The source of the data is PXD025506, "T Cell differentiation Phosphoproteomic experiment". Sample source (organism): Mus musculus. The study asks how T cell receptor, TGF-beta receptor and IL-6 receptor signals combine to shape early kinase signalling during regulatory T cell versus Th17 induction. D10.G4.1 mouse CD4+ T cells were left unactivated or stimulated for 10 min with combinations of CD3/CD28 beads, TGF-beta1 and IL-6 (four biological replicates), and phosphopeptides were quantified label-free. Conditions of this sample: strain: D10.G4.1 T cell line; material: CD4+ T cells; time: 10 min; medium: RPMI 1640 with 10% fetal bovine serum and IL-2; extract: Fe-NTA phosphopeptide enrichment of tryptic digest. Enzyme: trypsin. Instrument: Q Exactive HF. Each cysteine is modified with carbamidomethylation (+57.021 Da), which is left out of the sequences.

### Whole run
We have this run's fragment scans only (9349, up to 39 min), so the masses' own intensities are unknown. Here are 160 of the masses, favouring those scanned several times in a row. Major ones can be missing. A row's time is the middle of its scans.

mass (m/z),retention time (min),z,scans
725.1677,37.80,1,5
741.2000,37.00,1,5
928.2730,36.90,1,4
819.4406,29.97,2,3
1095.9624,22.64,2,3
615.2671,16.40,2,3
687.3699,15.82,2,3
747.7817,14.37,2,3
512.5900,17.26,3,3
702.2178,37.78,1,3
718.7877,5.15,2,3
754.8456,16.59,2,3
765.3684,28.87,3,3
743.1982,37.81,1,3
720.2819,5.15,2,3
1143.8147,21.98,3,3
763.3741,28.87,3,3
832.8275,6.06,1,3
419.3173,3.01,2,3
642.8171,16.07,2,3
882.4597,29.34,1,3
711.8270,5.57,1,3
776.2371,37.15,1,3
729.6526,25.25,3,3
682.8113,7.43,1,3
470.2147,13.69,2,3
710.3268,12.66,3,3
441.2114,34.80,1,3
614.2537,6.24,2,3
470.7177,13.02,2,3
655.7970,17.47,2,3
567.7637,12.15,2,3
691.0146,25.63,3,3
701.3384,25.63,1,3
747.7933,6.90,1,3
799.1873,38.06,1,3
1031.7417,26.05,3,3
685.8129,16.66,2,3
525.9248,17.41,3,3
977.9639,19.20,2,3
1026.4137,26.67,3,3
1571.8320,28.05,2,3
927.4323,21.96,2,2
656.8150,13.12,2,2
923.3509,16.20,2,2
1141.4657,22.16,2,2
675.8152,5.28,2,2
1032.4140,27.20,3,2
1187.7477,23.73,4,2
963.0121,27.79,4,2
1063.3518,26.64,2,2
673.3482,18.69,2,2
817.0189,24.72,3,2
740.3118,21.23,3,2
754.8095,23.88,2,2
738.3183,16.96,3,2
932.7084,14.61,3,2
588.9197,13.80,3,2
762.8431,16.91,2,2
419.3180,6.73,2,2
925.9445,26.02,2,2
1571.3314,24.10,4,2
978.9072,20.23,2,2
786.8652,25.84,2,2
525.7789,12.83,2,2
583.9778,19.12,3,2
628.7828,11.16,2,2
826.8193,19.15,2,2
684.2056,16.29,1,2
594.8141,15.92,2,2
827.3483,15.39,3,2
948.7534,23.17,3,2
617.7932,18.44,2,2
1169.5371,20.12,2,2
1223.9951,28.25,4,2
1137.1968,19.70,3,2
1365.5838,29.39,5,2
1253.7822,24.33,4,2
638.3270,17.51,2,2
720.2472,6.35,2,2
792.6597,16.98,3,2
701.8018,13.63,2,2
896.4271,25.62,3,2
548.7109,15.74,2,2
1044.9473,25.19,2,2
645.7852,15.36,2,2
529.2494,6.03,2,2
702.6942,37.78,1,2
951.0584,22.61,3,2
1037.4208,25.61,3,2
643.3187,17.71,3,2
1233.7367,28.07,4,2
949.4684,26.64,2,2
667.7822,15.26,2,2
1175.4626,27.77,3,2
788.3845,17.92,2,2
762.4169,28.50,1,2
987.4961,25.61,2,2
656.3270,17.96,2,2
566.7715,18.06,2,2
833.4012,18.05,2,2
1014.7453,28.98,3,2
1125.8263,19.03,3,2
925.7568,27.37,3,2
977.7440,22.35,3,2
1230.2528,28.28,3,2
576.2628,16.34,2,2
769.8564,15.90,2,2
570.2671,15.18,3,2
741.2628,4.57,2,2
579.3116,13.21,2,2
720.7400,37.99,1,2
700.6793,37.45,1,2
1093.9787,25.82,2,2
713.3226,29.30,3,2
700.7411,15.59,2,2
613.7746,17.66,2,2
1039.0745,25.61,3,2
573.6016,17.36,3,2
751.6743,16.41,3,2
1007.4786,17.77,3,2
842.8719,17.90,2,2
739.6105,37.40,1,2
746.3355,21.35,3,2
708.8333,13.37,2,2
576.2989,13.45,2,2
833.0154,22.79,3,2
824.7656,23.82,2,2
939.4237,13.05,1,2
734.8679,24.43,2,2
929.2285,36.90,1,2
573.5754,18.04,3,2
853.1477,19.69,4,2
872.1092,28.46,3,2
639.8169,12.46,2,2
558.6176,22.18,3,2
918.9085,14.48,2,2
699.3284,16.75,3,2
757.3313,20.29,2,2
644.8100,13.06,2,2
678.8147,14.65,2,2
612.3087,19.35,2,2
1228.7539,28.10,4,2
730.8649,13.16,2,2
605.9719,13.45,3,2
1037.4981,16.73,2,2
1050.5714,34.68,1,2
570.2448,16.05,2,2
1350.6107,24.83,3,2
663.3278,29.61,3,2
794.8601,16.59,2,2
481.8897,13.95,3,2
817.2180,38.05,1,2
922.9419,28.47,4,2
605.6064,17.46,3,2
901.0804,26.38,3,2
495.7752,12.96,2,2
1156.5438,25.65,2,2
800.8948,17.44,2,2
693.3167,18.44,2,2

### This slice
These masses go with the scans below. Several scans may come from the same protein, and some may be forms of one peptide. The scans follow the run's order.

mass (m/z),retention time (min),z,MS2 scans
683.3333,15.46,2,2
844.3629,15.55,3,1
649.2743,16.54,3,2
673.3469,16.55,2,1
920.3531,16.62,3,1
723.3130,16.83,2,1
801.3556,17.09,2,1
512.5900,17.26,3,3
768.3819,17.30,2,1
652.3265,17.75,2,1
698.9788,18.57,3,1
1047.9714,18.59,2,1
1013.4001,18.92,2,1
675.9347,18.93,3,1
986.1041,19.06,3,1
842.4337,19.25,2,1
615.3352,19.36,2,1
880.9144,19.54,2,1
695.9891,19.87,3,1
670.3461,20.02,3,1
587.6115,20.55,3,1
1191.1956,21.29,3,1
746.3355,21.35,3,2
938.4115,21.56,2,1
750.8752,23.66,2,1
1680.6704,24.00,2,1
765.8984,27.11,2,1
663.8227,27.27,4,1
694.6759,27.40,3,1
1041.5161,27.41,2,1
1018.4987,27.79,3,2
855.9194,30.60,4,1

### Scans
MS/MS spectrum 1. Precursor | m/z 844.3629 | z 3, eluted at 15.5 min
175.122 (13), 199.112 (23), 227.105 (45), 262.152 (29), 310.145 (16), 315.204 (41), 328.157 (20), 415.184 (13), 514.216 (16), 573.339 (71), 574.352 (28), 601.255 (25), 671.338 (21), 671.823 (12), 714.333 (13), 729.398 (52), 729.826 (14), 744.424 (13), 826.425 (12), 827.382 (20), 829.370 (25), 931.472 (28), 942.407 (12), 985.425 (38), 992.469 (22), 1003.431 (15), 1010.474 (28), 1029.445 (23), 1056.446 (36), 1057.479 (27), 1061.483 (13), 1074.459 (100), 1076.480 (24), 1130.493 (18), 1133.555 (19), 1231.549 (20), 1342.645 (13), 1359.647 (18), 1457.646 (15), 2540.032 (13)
Candidate: HTGM[Oxidation]ASIDSSAPETTSDSS[Phospho]PTLSR
Probability: 0.90
Other possibilities: HTGM[Oxidation]ASIDSSAPETTSDS[Phospho]SPTLSR, probability 0.10
Peak assignments (top candidate): 175.122 y1+, 262.152 y2+, 573.339 y5+, 827.382 y7+, 942.407 y8+, 1029.445 y9+, 1130.493 y10+, 1231.549 y11+, 1457.646 y13+, 514.216 b5+, 601.255 b6+, 714.333 b7+, 829.370 b8+, 415.184 b8++, 1003.431 b10+, 1074.459 b11+, 729.398 y7-H3PO4+, 931.472 y9-H3PO4+, 1133.555 y11-H3PO4+, 1359.647 y13-H3PO4+, 985.425 b10-H2O+, 1010.474 b11-CH4SO+, 1056.446 b11-H2O+, 199.112 internal PT, 227.105 internal PE, 310.145 internal PET-H2O, 328.157 internal PET

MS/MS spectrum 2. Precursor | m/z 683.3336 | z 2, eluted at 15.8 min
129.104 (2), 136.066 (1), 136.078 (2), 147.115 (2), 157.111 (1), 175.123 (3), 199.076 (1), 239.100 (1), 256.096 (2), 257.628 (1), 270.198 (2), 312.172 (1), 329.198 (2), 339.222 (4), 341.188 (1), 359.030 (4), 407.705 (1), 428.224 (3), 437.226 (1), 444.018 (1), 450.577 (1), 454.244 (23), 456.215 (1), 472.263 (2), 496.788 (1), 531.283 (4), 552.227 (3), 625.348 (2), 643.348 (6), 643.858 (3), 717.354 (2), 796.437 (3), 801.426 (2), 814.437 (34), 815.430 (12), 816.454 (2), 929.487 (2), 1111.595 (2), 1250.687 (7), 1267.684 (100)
Candidate: RIS[Phospho]DPLTSSPGR
Probability: 0.90
Other possibilities: n/a
Peak assignments: 175.123 y1+, 329.198 y3+, 929.487 y9+, 270.198 b2+, 552.227 b4+, 157.111 y1-H2O+, 312.172 y3-NH3+, 796.437 y8-H2O+, 1111.595 y11-H3PO4+, 339.222 b3-H3PO4+, 454.244 b4-H3PO4+

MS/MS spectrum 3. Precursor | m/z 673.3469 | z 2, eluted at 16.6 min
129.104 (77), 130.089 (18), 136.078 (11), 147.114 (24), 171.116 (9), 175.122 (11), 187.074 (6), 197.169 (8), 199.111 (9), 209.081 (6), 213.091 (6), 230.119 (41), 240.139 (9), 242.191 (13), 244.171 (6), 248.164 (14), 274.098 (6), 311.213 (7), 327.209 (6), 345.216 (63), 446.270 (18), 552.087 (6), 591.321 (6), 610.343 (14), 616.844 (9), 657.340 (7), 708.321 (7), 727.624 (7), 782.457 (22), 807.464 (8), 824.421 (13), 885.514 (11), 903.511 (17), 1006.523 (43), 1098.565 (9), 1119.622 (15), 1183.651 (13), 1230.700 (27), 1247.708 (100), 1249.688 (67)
Candidate: KIS[Phospho]LNTYTPTK
Probability: 0.95
Other possibilities: n/a
Peak assignments: 147.114 y1+, 248.164 y2+, 345.216 y3+, 446.270 y4+, 824.421 y7+, 242.191 b2+, 129.104 y1-H2O+, 130.089 y1-NH3+, 327.209 y3-H2O+, 591.321 y5-H2O+, 1006.523 y9-H3PO4+, 1119.622 y10-H3PO4+, 311.213 b3-H3PO4+, 903.511 b8-H3PO4+, 136.078 imm Y

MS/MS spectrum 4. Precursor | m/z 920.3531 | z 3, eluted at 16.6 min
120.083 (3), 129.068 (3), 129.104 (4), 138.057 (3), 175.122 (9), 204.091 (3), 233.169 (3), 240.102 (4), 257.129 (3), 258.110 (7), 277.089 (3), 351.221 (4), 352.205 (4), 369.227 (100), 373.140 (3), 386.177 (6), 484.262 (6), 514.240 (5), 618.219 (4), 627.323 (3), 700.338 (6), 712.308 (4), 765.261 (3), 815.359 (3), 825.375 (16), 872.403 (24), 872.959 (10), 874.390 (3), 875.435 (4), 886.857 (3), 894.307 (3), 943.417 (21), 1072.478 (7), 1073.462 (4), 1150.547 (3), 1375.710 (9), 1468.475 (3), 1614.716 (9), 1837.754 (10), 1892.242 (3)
Candidate: AGEQQLS[Phospho]EPEDM[Oxidation]EM[Oxidation]EAGDTDDPPR
Probability: 0.90
Other possibilities: n/a
Peak assignments: 175.122 y1+, 369.227 y3+, 700.338 y6+, 815.359 y7+, 943.417 y9+, 129.068 b2+, 258.110 b3+, 240.102 b3-H2O+, 825.375 b8-H3PO4+, 277.089 internal M[Oxidation]E, 373.140 internal EAGD

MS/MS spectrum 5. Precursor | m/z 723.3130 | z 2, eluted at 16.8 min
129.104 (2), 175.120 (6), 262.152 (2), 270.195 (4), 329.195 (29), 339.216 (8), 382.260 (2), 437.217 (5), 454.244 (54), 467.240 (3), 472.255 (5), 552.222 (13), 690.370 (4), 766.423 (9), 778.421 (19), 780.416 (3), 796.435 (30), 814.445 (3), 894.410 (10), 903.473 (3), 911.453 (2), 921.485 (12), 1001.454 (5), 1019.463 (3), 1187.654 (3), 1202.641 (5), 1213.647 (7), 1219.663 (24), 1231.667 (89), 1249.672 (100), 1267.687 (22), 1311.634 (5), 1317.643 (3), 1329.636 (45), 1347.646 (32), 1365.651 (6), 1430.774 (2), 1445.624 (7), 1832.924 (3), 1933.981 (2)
Compared with scan 2, this peptide measures about 79.96 Da heavier. Shared peaks include that scan's b2+, b4+, y1+ and y3+.
Candidate: RIS[Phospho]DPLTSS[Phospho]PGR
Probability: 0.65
Other possibilities: RIS[Phospho]DPLTS[Phospho]SPGR, probability 0.15; RIS[Phospho]DPLT[Phospho]SSPGR, probability 0.05
Peak assignments (top candidate): 175.120 y1+, 329.195 y3+, 894.410 y8+, 270.195 b2+, 552.222 b4+, 796.435 y8-H3PO4+, 339.216 b3-H3PO4+, 454.244 b4-H3PO4+, 1019.463 b9-H3PO4+, 1445.624 precursor+

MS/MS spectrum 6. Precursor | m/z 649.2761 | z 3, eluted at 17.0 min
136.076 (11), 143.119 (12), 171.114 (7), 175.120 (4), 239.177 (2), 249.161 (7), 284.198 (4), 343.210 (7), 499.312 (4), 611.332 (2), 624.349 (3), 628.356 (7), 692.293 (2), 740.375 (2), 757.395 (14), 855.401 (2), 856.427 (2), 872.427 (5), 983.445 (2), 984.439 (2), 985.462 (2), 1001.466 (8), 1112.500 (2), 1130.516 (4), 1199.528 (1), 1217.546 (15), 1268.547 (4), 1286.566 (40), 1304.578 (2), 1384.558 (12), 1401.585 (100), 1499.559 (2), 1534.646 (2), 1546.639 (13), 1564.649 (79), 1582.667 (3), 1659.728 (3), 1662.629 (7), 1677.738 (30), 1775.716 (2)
Candidate: GLLYDS[Phospho]SEEDEERPAR
Probability: 0.35
Other possibilities: GLLY[Phospho]DSSEEDEERPAR, probability 0.35; GLLYDSS[Phospho]EEDEERPAR, probability 0.20
Peak assignments (top candidate): 175.120 y1+, 343.210 y3+, 499.312 y4+, 628.356 y5+, 757.395 y6+, 872.427 y7+, 1001.466 y8+, 1130.516 y9+, 1217.546 y10+, 1499.559 y12+, 1662.629 y13+, 1775.716 y14+, 171.114 b2+, 284.198 b3+, 611.332 y5-NH3+, 740.375 y6-NH3+, 855.401 y7-NH3+, 984.439 y8-NH3+, 1112.500 y9-H2O+, 1199.528 y10-H2O+, 1286.566 y11-H3PO4+, 1401.585 y12-H3PO4+, 1564.649 y13-H3PO4+, 1677.738 y14-H3PO4+, 143.119 a2+, 136.076 imm Y

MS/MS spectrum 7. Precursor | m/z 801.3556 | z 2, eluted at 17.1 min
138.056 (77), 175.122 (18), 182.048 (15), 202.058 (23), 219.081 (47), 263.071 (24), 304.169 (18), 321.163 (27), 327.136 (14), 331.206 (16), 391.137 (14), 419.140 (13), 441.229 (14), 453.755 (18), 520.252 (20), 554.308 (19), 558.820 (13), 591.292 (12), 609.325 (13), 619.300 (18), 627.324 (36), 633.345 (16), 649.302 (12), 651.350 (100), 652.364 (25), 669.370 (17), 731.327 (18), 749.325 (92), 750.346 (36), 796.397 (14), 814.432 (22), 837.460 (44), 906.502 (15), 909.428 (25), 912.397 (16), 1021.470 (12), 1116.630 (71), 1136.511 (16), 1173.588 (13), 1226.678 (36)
Candidate: AM[Oxidation]LDSGVYPPGSPS[Phospho]K
Probability: 0.40
Other possibilities: AM[Oxidation]LDSGVYPPGS[Phospho]PSK, probability 0.20
Peak assignments (top candidate): 749.325 y7+, 912.397 y8+, 219.081 b2+, 651.350 y7-H3PO4+, 304.169 a3+

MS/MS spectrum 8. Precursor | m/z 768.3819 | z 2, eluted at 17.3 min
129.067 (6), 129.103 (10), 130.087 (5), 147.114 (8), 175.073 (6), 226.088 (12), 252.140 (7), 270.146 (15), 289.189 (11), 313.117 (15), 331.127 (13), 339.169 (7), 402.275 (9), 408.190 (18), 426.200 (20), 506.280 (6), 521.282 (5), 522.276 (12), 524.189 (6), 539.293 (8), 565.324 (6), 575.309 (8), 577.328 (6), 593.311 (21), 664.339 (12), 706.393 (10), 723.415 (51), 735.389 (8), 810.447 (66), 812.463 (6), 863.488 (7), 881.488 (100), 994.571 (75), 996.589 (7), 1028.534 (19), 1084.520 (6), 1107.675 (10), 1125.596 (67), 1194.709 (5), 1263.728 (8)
Candidate: SSS[Phospho]SLLASPSHIAAK
Probability: 0.50
Other possibilities: SSSS[Phospho]LLASPSHIAAK, probability 0.20; S[Phospho]SSSLLASPSHIAAK, probability 0.15; SS[Phospho]SSLLASPSHIAAK, probability 0.05
Peak assignments (top candidate): 147.114 y1+, 289.189 y3+, 402.275 y4+, 723.415 y7+, 810.447 y8+, 881.488 y9+, 994.571 y10+, 175.073 b2+, 129.103 y1-H2O+, 130.087 y1-NH3+, 706.393 y7-NH3+, 863.488 y9-H2O+, 1263.728 y13-H3PO4+, 331.127 b4-H3PO4+, 575.309 b12-H3PO4++

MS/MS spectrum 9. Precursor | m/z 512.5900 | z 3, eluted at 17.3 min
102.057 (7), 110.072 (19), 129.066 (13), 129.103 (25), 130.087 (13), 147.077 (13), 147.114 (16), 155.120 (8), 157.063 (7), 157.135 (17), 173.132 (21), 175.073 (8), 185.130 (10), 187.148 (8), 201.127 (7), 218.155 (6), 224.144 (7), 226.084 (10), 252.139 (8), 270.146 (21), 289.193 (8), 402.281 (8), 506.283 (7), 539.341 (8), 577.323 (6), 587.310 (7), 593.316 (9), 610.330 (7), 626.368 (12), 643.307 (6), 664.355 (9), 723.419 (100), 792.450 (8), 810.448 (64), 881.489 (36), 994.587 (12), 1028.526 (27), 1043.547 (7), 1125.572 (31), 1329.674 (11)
Candidate: SSS[Phospho]SLLASPSHIAAK
Probability: 0.45
Other possibilities: SSSS[Phospho]LLASPSHIAAK, probability 0.25; SS[Phospho]SSLLASPSHIAAK, probability 0.15; S[Phospho]SSSLLASPSHIAAK, probability 0.10
Peak assignments (top candidate): 147.114 y1+, 218.155 y2+, 289.193 y3+, 402.281 y4+, 539.341 y5+, 626.368 y6+, 723.419 y7+, 810.448 y8+, 881.489 y9+, 994.587 y10+, 175.073 b2+, 129.103 y1-H2O+, 130.087 y1-NH3+, 201.127 y2-NH3+, 792.450 y8-H2O+, 157.063 b2-H2O+, 147.077 a2+, 157.135 internal LA-CO, 185.130 internal LA, 110.072 imm H

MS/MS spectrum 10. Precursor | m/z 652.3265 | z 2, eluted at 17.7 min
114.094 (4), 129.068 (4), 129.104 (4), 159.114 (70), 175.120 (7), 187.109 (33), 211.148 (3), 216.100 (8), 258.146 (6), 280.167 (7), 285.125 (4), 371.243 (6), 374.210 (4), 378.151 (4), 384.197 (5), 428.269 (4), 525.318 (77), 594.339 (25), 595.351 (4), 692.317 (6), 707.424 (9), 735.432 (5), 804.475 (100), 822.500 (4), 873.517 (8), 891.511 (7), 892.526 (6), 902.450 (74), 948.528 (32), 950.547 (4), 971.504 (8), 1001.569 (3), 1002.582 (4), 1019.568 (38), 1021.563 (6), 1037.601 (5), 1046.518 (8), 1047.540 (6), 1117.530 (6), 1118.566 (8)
Candidate: no confident match

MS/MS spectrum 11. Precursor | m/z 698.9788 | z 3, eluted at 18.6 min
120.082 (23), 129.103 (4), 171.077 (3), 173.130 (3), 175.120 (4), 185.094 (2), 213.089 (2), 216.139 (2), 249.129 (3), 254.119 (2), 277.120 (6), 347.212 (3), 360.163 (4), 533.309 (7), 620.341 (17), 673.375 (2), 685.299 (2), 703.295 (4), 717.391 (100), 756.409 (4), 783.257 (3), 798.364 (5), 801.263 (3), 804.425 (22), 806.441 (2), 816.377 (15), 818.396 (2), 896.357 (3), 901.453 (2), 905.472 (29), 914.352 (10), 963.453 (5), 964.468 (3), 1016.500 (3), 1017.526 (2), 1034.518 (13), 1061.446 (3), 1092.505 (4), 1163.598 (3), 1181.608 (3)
Candidate: SKSDS[Phospho]DTLFETSPSSVATR
Probability: 0.40
Other possibilities: SKS[Phospho]DSDTLFETSPSSVATR, probability 0.35; S[Phospho]KSDSDTLFETSPSSVATR, probability 0.15
Peak assignments (top candidate): 175.120 y1+, 533.309 y5+, 620.341 y6+, 717.391 y7+, 804.425 y8+, 905.472 y9+, 1034.518 y10+, 801.263 b7+, 914.352 b8+, 1016.500 y10-H2O+, 703.295 b7-H3PO4+, 783.257 b7-H2O+, 816.377 b8-H3PO4+, 963.453 b9-H3PO4+, 185.094 internal SP, 277.120 internal FE, 120.082 imm F

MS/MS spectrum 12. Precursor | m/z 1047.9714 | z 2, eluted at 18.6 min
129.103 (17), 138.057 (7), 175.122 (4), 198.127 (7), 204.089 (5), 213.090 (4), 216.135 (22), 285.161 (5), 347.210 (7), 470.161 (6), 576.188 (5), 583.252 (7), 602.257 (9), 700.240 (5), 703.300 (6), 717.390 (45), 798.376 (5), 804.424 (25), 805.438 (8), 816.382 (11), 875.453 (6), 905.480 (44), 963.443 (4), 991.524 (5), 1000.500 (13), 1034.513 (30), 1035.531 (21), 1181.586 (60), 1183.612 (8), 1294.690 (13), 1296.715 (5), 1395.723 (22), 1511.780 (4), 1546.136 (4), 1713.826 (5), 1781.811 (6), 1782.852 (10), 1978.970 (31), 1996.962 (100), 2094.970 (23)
Candidate: SKS[Phospho]DSDTLFETSPSSVATR
Probability: 0.75
Other possibilities: SKSDS[Phospho]DTLFETSPSSVATR, probability 0.20
Peak assignments (top candidate): 175.122 y1+, 347.210 y3+, 717.390 y7+, 804.424 y8+, 905.480 y9+, 1034.513 y10+, 1181.586 y11+, 1294.690 y12+, 1395.723 y13+, 216.135 b2+, 1781.811 y17-H3PO4+, 198.127 b2-H2O+, 285.161 b3-H3PO4+, 703.300 b7-H3PO4+, 816.382 b8-H3PO4+, 963.443 b9-H3PO4+

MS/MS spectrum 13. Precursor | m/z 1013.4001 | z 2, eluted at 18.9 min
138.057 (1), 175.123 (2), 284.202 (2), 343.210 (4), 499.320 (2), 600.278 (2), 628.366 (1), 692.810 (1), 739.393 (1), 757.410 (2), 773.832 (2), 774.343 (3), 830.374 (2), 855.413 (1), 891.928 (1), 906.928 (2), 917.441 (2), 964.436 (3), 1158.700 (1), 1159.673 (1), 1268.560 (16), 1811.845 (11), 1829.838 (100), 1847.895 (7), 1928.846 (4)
Candidate: GLLY[Phospho]DSS[Phospho]EEDEERPAR
Probability: 0.45
Other possibilities: GLLYDS[Phospho]S[Phospho]EEDEERPAR, probability 0.30; GLLY[Phospho]DS[Phospho]SEEDEERPAR, probability 0.10
Peak assignments (top candidate): 343.210 y3+, 757.410 y6+, 284.202 b3+, 739.393 y6-H2O+, 855.413 y7-NH3+, 600.278 y10-H3PO4++

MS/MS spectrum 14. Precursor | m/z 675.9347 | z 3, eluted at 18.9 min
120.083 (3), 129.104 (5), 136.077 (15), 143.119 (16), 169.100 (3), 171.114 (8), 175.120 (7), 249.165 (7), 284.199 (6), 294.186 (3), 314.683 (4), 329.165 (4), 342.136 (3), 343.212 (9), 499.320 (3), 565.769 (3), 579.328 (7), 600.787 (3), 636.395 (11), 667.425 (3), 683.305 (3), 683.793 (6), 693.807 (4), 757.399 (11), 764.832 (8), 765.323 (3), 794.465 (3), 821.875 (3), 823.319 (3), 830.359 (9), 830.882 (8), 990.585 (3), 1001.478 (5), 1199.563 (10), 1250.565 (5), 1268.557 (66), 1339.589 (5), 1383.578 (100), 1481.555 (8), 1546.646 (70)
Candidate: GLLY[Phospho]DS[Phospho]SEEDEERPAR
Probability: 0.50
Other possibilities: GLLY[Phospho]DSS[Phospho]EEDEERPAR, probability 0.30; GLLYDS[Phospho]S[Phospho]EEDEERPAR, probability 0.15
Peak assignments (top candidate): 175.120 y1+, 343.212 y3+, 499.320 y4+, 314.683 y5++, 757.399 y6+, 1001.478 y8+, 171.114 b2+, 284.199 b3+, 1481.555 y12-H2O+, 143.119 a2+, 136.077 imm Y

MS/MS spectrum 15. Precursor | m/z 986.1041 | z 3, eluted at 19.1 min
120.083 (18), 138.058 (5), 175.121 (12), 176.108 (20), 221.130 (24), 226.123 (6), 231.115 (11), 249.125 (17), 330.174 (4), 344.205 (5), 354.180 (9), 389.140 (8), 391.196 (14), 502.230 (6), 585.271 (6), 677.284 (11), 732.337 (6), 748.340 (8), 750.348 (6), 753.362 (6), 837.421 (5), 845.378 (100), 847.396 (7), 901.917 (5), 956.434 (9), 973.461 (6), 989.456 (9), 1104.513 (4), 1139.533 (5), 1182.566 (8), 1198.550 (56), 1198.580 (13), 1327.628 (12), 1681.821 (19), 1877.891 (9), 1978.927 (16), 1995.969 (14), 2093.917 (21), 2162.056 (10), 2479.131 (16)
Candidate: FTIDSDAISASS[Phospho]PEKEPQQPAGGGDTDR
Probability: 0.60
Other possibilities: FTIDSDAISAS[Phospho]SPEKEPQQPAGGGDTDR, probability 0.15; FTIDSDAIS[Phospho]ASSPEKEPQQPAGGGDTDR, probability 0.10
Peak assignments (top candidate): 175.121 y1+, 391.196 y3+, 677.284 y7+, 748.340 y8+, 845.378 y9+, 1198.550 y12+, 1681.821 y16+, 2093.917 y20+, 1139.533 y22++, 249.125 b2+, 750.348 b7+, 231.115 b2-H2O+, 344.205 b3-H2O+, 732.337 b7-H2O+, 221.130 a2+, 354.180 internal PQQ, 120.083 imm F

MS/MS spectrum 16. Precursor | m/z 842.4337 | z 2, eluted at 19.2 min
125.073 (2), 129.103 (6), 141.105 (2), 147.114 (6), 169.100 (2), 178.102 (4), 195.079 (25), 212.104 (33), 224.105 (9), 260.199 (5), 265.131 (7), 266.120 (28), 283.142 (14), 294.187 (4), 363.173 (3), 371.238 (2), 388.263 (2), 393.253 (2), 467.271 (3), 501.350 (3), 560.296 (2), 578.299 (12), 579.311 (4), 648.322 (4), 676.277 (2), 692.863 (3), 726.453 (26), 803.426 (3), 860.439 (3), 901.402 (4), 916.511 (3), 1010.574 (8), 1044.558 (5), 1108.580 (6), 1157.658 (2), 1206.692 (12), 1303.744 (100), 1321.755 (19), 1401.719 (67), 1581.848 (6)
Candidate: NPAPPVGSAS[Phospho]PQLQIK
Probability: 0.70
Other possibilities: NPAPPVGS[Phospho]ASPQLQIK, probability 0.20
Peak assignments (top candidate): 147.114 y1+, 260.199 y2+, 388.263 y3+, 501.350 y4+, 726.453 y6+, 1401.719 y13+, 212.104 b2+, 283.142 b3+, 129.103 y1-H2O+, 1010.574 y10-H3PO4+, 1206.692 y12-H3PO4+, 1303.744 y13-H3PO4+, 195.079 b2-NH3+, 265.131 b3-H2O+, 363.173 b4-NH3+, 860.439 b10-H3PO4+, 141.105 internal PA-CO, 169.100 internal PA

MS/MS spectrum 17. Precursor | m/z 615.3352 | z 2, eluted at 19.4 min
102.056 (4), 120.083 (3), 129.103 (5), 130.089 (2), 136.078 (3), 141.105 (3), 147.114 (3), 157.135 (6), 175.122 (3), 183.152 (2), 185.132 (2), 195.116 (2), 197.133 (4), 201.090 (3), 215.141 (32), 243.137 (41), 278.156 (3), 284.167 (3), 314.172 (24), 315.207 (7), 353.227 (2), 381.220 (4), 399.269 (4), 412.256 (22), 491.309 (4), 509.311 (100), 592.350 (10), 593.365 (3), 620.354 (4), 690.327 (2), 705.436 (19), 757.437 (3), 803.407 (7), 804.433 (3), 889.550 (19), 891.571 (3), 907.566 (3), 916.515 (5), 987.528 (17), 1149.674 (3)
Candidate: LEAIIT[Phospho]PPPAK
Probability: 0.99
Other possibilities: n/a
Peak assignments: 147.114 y1+, 315.207 y3+, 412.256 y4+, 509.311 y5+, 690.327 y6+, 803.407 y7+, 987.528 y9+, 243.137 b2+, 314.172 b3+, 129.103 y1-H2O+, 130.089 y1-NH3+, 592.350 y6-H3PO4+, 705.436 y7-H3PO4+, 889.550 y9-H3PO4+, 215.141 a2+, 201.090 internal EA, 102.056 imm E

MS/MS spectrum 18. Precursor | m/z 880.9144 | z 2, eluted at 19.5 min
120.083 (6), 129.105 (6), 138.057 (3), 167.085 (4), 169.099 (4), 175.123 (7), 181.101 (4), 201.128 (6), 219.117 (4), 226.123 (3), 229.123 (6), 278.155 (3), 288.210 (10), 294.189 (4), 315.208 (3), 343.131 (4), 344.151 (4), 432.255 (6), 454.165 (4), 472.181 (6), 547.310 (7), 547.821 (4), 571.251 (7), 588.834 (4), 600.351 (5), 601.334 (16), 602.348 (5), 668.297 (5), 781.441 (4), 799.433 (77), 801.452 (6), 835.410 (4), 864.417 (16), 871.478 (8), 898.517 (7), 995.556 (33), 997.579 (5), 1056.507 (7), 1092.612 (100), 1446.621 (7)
Candidate: VEDSGT[Phospho]PPVPTPSEIR
Probability: 0.65
Other possibilities: VEDS[Phospho]GTPPVPTPSEIR, probability 0.25
Peak assignments (top candidate): 175.123 y1+, 288.210 y2+, 601.334 y5+, 799.433 y7+, 898.517 y8+, 995.556 y9+, 1092.612 y10+, 229.123 b2+, 344.151 b3+, 781.441 y7-H2O+, 668.297 b7-H3PO4+, 864.417 b9-H3PO4+, 201.128 a2+

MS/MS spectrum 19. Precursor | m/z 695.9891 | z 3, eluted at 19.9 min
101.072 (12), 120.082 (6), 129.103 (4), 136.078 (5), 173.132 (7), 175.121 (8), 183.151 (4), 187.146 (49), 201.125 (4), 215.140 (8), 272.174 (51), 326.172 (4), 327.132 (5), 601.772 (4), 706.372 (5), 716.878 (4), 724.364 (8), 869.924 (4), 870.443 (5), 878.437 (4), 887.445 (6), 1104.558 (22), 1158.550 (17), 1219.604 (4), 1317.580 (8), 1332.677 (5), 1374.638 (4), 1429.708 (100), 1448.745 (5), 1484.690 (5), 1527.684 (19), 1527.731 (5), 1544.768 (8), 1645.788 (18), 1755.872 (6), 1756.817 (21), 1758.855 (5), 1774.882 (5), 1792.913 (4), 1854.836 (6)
Candidate: TLQTDPIDSFETERT[Phospho]PR
Probability: 0.85
Other possibilities: TLQTDPIDSFET[Phospho]ERTPR, probability 0.05; TLQTDPIDS[Phospho]FETERTPR, probability 0.05
Peak assignments (top candidate): 175.121 y1+, 272.174 y2+, 601.772 y9++, 1317.580 y10+, 1527.684 y12+, 215.140 b2+, 870.443 y7-H3PO4+, 1104.558 y9-H3PO4+, 1332.677 y11-H3PO4+, 1429.708 y12-H3PO4+, 1544.768 y13-H3PO4+, 1645.788 y14-H3PO4+, 1854.836 y15-NH3+, 887.445 y15-H3PO4++, 326.172 b3-NH3+, 187.146 a2+, 101.072 imm Q, 120.082 imm F

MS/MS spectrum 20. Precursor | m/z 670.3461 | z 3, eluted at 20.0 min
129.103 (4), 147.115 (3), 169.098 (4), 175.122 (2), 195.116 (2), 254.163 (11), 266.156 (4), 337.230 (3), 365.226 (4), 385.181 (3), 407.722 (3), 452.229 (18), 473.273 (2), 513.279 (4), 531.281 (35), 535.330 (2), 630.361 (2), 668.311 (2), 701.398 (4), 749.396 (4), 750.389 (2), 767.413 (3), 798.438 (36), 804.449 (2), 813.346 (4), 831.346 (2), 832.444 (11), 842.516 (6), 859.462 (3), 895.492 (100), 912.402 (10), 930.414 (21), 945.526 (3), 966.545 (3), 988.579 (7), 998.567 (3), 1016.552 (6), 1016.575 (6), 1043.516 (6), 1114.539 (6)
Candidate: RPES[Phospho]PPSVLAPPAVPTADK
Probability: 0.98
Other possibilities: n/a
Peak assignments: 147.115 y1+, 531.281 y5+, 798.438 y8+, 895.492 y9+, 254.163 b2+, 831.346 b7+, 930.414 b8+, 1114.539 b10+, 129.103 y1-H2O+, 452.229 b4-H3PO4+, 832.444 b8-H3PO4+, 912.402 b8-H2O+, 945.526 b9-H3PO4+, 1016.552 b10-H3PO4+, 169.098 internal AP, 195.116 internal PP

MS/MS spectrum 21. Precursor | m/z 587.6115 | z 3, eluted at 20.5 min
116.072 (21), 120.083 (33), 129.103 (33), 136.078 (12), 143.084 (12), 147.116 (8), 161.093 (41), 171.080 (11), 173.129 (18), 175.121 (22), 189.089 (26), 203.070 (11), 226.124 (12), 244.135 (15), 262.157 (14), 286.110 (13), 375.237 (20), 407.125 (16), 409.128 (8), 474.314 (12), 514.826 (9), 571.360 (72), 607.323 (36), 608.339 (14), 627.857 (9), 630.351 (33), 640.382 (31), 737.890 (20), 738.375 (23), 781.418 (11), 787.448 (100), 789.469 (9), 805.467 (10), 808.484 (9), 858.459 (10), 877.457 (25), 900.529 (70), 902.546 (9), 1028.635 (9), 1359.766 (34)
Candidate: TSDSEDKLFS[Phospho]PVISR
Probability: 0.99
Other possibilities: n/a
Peak assignments: 175.121 y1+, 375.237 y3+, 571.360 y5+, 189.089 b2+, 640.382 y6-H3PO4+, 787.448 y7-H3PO4+, 900.529 y8-H3PO4+, 1028.635 y9-H3PO4+, 514.826 y9-H3PO4++, 737.890 y13-H3PO4++, 161.093 a2+, 120.083 imm F

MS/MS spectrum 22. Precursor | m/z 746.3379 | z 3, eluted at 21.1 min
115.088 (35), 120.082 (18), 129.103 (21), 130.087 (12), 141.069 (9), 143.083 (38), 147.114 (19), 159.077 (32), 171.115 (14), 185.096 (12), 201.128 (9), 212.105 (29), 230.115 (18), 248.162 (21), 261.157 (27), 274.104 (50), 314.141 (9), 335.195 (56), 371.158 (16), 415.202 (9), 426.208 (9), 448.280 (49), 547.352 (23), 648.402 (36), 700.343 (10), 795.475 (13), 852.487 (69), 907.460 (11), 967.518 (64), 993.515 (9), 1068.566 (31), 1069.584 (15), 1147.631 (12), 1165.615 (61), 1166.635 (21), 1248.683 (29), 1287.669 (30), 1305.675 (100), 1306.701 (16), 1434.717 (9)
Candidate: AASADSTTEGT[Phospho]PTDGFTVLSTK
Probability: 0.75
Other possibilities: AASADS[Phospho]TTEGTPTDGFTVLSTK, probability 0.15
Peak assignments (top candidate): 147.114 y1+, 248.162 y2+, 335.195 y3+, 448.280 y4+, 547.352 y5+, 648.402 y6+, 795.475 y7+, 852.487 y8+, 967.518 y9+, 1068.566 y10+, 1165.615 y11+, 143.083 b2+, 230.115 b3+, 129.103 y1-H2O+, 130.087 y1-NH3+, 1305.675 y13-H3PO4+, 1434.717 y14-H3PO4+, 212.105 b3-H2O+, 115.088 a2+, 141.069 internal AS-H2O, 159.077 internal AS, 274.104 internal SAD, 371.158 internal PTDG, 120.082 imm F

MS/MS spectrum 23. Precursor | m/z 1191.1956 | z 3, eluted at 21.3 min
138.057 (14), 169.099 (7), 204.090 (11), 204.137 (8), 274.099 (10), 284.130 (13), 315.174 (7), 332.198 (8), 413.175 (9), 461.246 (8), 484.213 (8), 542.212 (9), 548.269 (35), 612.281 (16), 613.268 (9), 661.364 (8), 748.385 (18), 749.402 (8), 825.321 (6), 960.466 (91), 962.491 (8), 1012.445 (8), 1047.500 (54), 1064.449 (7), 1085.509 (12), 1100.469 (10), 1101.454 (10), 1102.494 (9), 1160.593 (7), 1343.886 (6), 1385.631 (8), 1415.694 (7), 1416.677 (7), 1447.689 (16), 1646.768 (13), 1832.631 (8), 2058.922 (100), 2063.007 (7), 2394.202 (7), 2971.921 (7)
Candidate: DPAPPS[Phospho]PTSTSPAVQPGEEAQGDDLSPDSLSEQGK
Probability: 0.55
Other possibilities: DPAPPSPTSTS[Phospho]PAVQPGEEAQGDDLSPDSLSEQGK, probability 0.25; DPAPPSPTS[Phospho]TSPAVQPGEEAQGDDLSPDSLSEQGK, probability 0.05
Peak assignments (top candidate): 204.137 y2+, 332.198 y3+, 461.246 y4+, 548.269 y5+, 661.364 y6+, 748.385 y7+, 960.466 y9+, 1047.500 y10+, 1160.593 y11+, 1447.689 y14+, 1646.768 y16+, 2058.922 y20+, 284.130 b3+, 1385.631 b14+, 315.174 y3-NH3+, 825.321 b8-H2O+, 1415.694 b15-H3PO4+, 169.099 internal PA

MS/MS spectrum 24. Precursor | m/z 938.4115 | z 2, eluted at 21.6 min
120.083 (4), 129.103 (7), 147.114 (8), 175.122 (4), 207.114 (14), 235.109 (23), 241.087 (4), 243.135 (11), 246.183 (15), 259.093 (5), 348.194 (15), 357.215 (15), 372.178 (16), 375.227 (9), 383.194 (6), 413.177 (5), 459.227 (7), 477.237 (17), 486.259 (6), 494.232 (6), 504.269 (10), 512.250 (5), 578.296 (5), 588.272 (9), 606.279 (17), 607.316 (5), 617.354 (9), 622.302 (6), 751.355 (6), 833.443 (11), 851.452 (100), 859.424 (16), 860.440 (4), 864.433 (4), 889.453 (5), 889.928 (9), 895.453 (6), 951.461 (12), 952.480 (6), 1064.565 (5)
Candidate: LTS[Phospho]DAEDLSLESVCTR
Probability: 0.45
Other possibilities: LT[Phospho]SDAEDLSLESVCTR, probability 0.35; LTSDAEDLS[Phospho]LESVCTR, probability 0.10
Peak assignments (top candidate): 622.302 y5+, 751.355 y6+, 864.433 y7+, 951.461 y8+

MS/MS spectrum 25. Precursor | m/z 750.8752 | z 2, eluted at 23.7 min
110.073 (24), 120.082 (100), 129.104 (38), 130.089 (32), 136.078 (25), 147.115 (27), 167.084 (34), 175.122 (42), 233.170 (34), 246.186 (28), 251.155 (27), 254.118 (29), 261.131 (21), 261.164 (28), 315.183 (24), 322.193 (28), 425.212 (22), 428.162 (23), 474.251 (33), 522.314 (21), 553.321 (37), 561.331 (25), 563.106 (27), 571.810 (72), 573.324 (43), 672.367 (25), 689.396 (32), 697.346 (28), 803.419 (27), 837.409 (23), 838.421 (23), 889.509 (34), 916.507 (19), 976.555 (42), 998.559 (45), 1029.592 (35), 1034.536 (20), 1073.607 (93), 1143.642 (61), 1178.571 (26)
Candidate: LFS[Phospho]PSTVQDSLVK
Probability: 0.99
Other possibilities: n/a
Peak assignments: 147.115 y1+, 246.186 y2+, 561.331 y5+, 689.396 y6+, 889.509 y8+, 976.555 y9+, 1073.607 y10+, 261.164 b2+, 428.162 b3+, 129.104 y1-H2O+, 130.089 y1-NH3+, 672.367 y6-NH3+, 571.810 y11-H3PO4++, 233.170 a2+, 120.082 imm F

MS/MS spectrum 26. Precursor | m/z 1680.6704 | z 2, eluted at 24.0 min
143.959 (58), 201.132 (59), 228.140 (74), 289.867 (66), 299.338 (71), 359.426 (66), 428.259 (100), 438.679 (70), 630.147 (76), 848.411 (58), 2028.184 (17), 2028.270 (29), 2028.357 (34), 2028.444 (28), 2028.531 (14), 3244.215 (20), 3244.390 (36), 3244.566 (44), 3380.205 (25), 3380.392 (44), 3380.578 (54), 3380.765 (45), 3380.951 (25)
Candidate: AKVEYREM[Oxidation]DES[Phospho]LANLSEDEYYS[Phospho]EEER
Probability: 0.10
Other possibilities: AKVEYREM[Oxidation]DESLANLS[Phospho]EDEYYS[Phospho]EEER, probability 0.10; AKVEYREM[Oxidation]DES[Phospho]LANLS[Phospho]EDEYYSEEER, probability 0.10
Peak assignments (top candidate): 428.259 b4+

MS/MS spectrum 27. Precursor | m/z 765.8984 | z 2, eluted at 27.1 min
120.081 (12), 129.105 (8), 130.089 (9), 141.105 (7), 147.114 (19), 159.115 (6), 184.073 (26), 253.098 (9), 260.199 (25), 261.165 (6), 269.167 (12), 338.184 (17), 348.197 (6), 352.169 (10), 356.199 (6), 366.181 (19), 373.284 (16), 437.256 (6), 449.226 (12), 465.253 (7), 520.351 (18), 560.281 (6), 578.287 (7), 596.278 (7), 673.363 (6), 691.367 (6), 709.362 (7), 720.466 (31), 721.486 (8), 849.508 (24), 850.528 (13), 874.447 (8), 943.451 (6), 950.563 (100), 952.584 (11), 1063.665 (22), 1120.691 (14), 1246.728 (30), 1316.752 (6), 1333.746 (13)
Candidate: VSS[Phospho]GGLTESLFILK
Probability: 0.80
Other possibilities: VS[Phospho]SGGLTESLFILK, probability 0.20
Peak assignments (top candidate): 147.114 y1+, 260.199 y2+, 373.284 y3+, 520.351 y4+, 720.466 y6+, 849.508 y7+, 950.563 y8+, 129.105 y1-H2O+, 130.089 y1-NH3+, 1333.746 y13-H3PO4+, 159.115 a2+, 348.197 internal SLF, 120.081 imm F

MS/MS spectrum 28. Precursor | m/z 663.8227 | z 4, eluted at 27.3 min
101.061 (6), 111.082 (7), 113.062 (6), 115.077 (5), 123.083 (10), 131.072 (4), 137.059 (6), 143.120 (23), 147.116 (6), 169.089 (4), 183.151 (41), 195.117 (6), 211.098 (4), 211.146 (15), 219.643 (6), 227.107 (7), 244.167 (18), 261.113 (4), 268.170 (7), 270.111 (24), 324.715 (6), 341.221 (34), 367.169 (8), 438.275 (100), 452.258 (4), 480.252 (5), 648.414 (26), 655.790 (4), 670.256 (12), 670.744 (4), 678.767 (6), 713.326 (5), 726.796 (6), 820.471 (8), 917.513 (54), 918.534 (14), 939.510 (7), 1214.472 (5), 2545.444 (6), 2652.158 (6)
Candidate: S[Phospho]PYGKGPPFN[Deamidated]QERGPSSHLPPPPK
Probability: 0.65
Other possibilities: S[Phospho]PYGKGPPFNQ[Deamidated]ERGPSSHLPPPPK, probability 0.15; S[Phospho]PYGKGPPFNQERGPSSHLPPPPK via the M+1 peak, probability 0.10
Peak assignments (top candidate): 147.116 y1+, 244.167 y2+, 341.221 y3+, 438.275 y4+, 219.643 y4++, 268.170 y5++, 648.414 y6+, 324.715 y6++, 670.256 b6+

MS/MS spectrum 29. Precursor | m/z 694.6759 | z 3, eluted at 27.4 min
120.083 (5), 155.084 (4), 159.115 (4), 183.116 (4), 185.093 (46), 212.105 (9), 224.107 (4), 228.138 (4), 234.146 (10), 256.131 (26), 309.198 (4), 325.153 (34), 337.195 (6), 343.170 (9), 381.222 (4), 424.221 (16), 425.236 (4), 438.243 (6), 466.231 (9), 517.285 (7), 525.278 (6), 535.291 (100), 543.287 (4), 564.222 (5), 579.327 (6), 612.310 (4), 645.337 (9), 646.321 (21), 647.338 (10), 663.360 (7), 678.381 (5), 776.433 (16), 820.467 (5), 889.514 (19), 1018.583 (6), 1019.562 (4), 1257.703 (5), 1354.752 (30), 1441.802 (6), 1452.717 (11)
Candidate: [Acetyl]-AAASVTSPGS[Phospho]LELLQPGFSK
Probability: 0.80
Other possibilities: [Acetyl]-AAASVTS[Phospho]PGSLELLQPGFSK, probability 0.05
Peak assignments (top candidate): 234.146 y2+, 535.291 y5+, 776.433 y7+, 889.514 y8+, 1452.717 y13+, 185.093 b2+, 256.131 b3+, 543.287 b6+, 517.285 y5-H2O+, 645.337 y6-H2O+, 646.321 y6-NH3+, 1257.703 y12-H3PO4+, 1354.752 y13-H3PO4+, 325.153 b4-H2O+, 424.221 b5-H2O+, 228.138 a3+, 120.083 imm F

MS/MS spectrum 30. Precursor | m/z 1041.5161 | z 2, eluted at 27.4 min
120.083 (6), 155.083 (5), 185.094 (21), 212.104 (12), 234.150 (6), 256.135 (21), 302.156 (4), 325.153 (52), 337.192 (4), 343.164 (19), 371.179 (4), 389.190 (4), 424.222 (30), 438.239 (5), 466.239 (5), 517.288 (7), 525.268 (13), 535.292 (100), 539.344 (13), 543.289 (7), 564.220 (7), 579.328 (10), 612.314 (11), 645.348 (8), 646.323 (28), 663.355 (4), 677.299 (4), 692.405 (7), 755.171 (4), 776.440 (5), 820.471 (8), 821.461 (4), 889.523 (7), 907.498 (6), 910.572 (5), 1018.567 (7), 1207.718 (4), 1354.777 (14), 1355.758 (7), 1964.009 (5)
Candidate: [Acetyl]-AAASVTS[Phospho]PGSLELLQPGFSK
Probability: 0.70
Other possibilities: [Acetyl]-AAASVTSPGS[Phospho]LELLQPGFSK, probability 0.15
Peak assignments (top candidate): 234.150 y2+, 438.239 y4+, 535.292 y5+, 663.355 y6+, 776.440 y7+, 889.523 y8+, 1018.567 y9+, 185.094 b2+, 256.135 b3+, 343.164 b4+, 517.288 y5-H2O+, 645.348 y6-H2O+, 646.323 y6-NH3+, 821.461 y16-H3PO4++, 325.153 b4-H2O+, 424.222 b5-H2O+, 525.268 b6-H2O+, 155.083 internal PG, 120.083 imm F

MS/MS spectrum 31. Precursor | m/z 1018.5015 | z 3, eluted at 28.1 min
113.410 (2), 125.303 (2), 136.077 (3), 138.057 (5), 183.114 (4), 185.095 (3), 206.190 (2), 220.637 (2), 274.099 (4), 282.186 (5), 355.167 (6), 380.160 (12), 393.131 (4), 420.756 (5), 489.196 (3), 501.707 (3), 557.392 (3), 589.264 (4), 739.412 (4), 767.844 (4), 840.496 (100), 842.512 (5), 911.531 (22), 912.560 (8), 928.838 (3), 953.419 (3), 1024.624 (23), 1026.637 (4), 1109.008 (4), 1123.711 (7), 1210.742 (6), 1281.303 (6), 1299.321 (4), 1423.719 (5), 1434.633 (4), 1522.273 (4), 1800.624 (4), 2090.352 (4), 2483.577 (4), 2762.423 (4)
Candidate: S[Phospho]LVLNTEPTECPVCYSVLAPGEAVVLR
Probability: 0.60
Other possibilities: n/a
Peak assignments: 840.496 y8+, 420.756 y8++, 911.531 y9+, 1024.624 y10+, 1123.711 y11+, 1210.742 y12+, 380.160 b3+, 183.114 b2-H3PO4+, 282.186 b3-H3PO4+, 589.264 b5-H2O+, 739.412 b7-H3PO4+, 136.077 imm Y

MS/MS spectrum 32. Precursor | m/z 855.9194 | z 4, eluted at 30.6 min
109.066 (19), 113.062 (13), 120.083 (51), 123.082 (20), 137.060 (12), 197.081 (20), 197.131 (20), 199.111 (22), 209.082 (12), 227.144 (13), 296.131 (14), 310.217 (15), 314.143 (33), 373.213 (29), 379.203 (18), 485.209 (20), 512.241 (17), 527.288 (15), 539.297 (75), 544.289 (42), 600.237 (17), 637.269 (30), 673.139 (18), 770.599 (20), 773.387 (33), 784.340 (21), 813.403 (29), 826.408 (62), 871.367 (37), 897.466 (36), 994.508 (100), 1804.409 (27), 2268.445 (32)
Candidate: ILDPNSGEPAPVLSSPTPTDLSTFLSFPS[Phospho]PEK
Probability: 0.60
Other possibilities: n/a
Peak assignments: 373.213 y3+, 637.269 y5+, 784.340 y6+, 871.367 y7+, 826.408 b8+, 994.508 b10+, 539.297 y5-H3PO4+, 773.387 y7-H3PO4+, 310.217 internal PVL, 485.209 internal PNSGE, 512.241 internal PTPTD, 120.083 imm F

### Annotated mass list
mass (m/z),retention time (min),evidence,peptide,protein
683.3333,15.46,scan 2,RIS[Phospho]DPLTSSPGR,Mcm2
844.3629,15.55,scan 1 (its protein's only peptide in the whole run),HTGM[Oxidation]ASIDSSAPETTSDSS[Phospho]PTLSR (site uncertain),Zswim8 (rests on one peptide)
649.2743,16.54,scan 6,GLLYDS[Phospho]SEEDEERPAR (site uncertain),Mcm2
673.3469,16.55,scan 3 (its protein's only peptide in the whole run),KIS[Phospho]LNTYTPTK,Ppip5k2 (rests on one peptide)
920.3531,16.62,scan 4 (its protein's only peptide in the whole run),AGEQQLS[Phospho]EPEDM[Oxidation]EM[Oxidation]EAGDTDDPPR,Usp7 (rests on one peptide)
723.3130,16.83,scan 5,RIS[Phospho]DPLTSS[Phospho]PGR (site uncertain),Mcm2
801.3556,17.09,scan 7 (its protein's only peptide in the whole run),AM[Oxidation]LDSGVYPPGSPS[Phospho]K (only a guess),"Snapin, if the peptide is right (rests on one peptide)"
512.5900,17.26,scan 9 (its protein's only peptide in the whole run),SSS[Phospho]SLLASPSHIAAK (site uncertain),Esyt2 (rests on one peptide)
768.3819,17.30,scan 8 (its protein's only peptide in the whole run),SSS[Phospho]SLLASPSHIAAK (site uncertain),Esyt2 (rests on one peptide)
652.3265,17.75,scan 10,unassigned,-
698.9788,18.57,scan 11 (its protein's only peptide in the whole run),SKSDS[Phospho]DTLFETSPSSVATR (site uncertain),Dnmt1 (rests on one peptide)
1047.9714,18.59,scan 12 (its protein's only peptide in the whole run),SKS[Phospho]DSDTLFETSPSSVATR (site uncertain),Dnmt1 (rests on one peptide)
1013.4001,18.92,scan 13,GLLY[Phospho]DSS[Phospho]EEDEERPAR (site uncertain),Mcm2
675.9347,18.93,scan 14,GLLY[Phospho]DS[Phospho]SEEDEERPAR (site uncertain),Mcm2
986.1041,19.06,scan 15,FTIDSDAISASS[Phospho]PEKEPQQPAGGGDTDR (site uncertain),Tiam1
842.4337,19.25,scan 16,NPAPPVGSAS[Phospho]PQLQIK (site uncertain),Micall1
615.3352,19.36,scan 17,LEAIIT[Phospho]PPPAK,Macroh2a1
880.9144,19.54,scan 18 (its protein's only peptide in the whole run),VEDSGT[Phospho]PPVPTPSEIR (site uncertain),Nop2 (rests on one peptide)
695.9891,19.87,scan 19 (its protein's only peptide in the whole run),TLQTDPIDSFETERT[Phospho]PR (site uncertain),Rb1 (rests on one peptide)
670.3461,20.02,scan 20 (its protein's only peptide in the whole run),RPES[Phospho]PPSVLAPPAVPTADK,Mllt6 (rests on one peptide)
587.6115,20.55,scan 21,TSDSEDKLFS[Phospho]PVISR,Dennd4c
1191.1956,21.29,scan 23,DPAPPS[Phospho]PTSTSPAVQPGEEAQGDDLSPDSLSEQGK (site uncertain),Micall1
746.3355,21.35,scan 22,AASADSTTEGT[Phospho]PTDGFTVLSTK (site uncertain),Macroh2a1
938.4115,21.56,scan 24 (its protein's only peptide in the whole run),LTS[Phospho]DAEDLSLESVCTR (site uncertain),Brwd1 (rests on one peptide)
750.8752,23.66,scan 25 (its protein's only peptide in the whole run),LFS[Phospho]PSTVQDSLVK,Mlxip (rests on one peptide)
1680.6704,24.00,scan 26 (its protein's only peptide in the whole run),AKVEYREM[Oxidation]DES[Phospho]LANLSEDEYYS[Phospho]EEER (only a guess),"Kdm1a, if the peptide is right (rests on one peptide)"
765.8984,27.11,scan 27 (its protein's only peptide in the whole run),VSS[Phospho]GGLTESLFILK (site uncertain),Dennd1b (rests on one peptide)
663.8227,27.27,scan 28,S[Phospho]PYGKGPPFN[Deamidated]QERGPSSHLPPPPK (uncertain),Prrc2c
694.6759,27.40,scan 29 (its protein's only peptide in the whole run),[Acetyl]-AAASVTSPGS[Phospho]LELLQPGFSK (site uncertain),Traf2 (rests on one peptide)
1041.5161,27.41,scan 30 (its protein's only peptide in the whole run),[Acetyl]-AAASVTS[Phospho]PGSLELLQPGFSK (site uncertain),Traf2 (rests on one peptide)
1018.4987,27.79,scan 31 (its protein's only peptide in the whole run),S[Phospho]LVLNTEPTECPVCYSVLAPGEAVVLR (uncertain),"Rbck1, if the peptide is right (rests on one peptide)"
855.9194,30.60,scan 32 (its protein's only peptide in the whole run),ILDPNSGEPAPVLSSPTPTDLSTFLSFPS[Phospho]PEK (uncertain),"Rangap1, if the peptide is right (rests on one peptide)"

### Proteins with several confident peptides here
- Scans 2, 5, 6, 13 and 14: 2 peptides of DNA replication licensing factor MCM2 (Mcm2, P97310). These scans cover residues 19-30 and 134-149 of its 904 residues.
- Scans 16 and 23: 2 peptides of MICAL-like protein 1 (Micall1, Q8BGT6). These scans cover residues 123-157 and 619-634 of its 870 residues.
- Scans 17 and 22: 2 peptides of Core histone macro-H2A.1 (Macroh2a1, Q9QZQ8). These scans cover residues 124-134 and 168-189 of its 369 residues.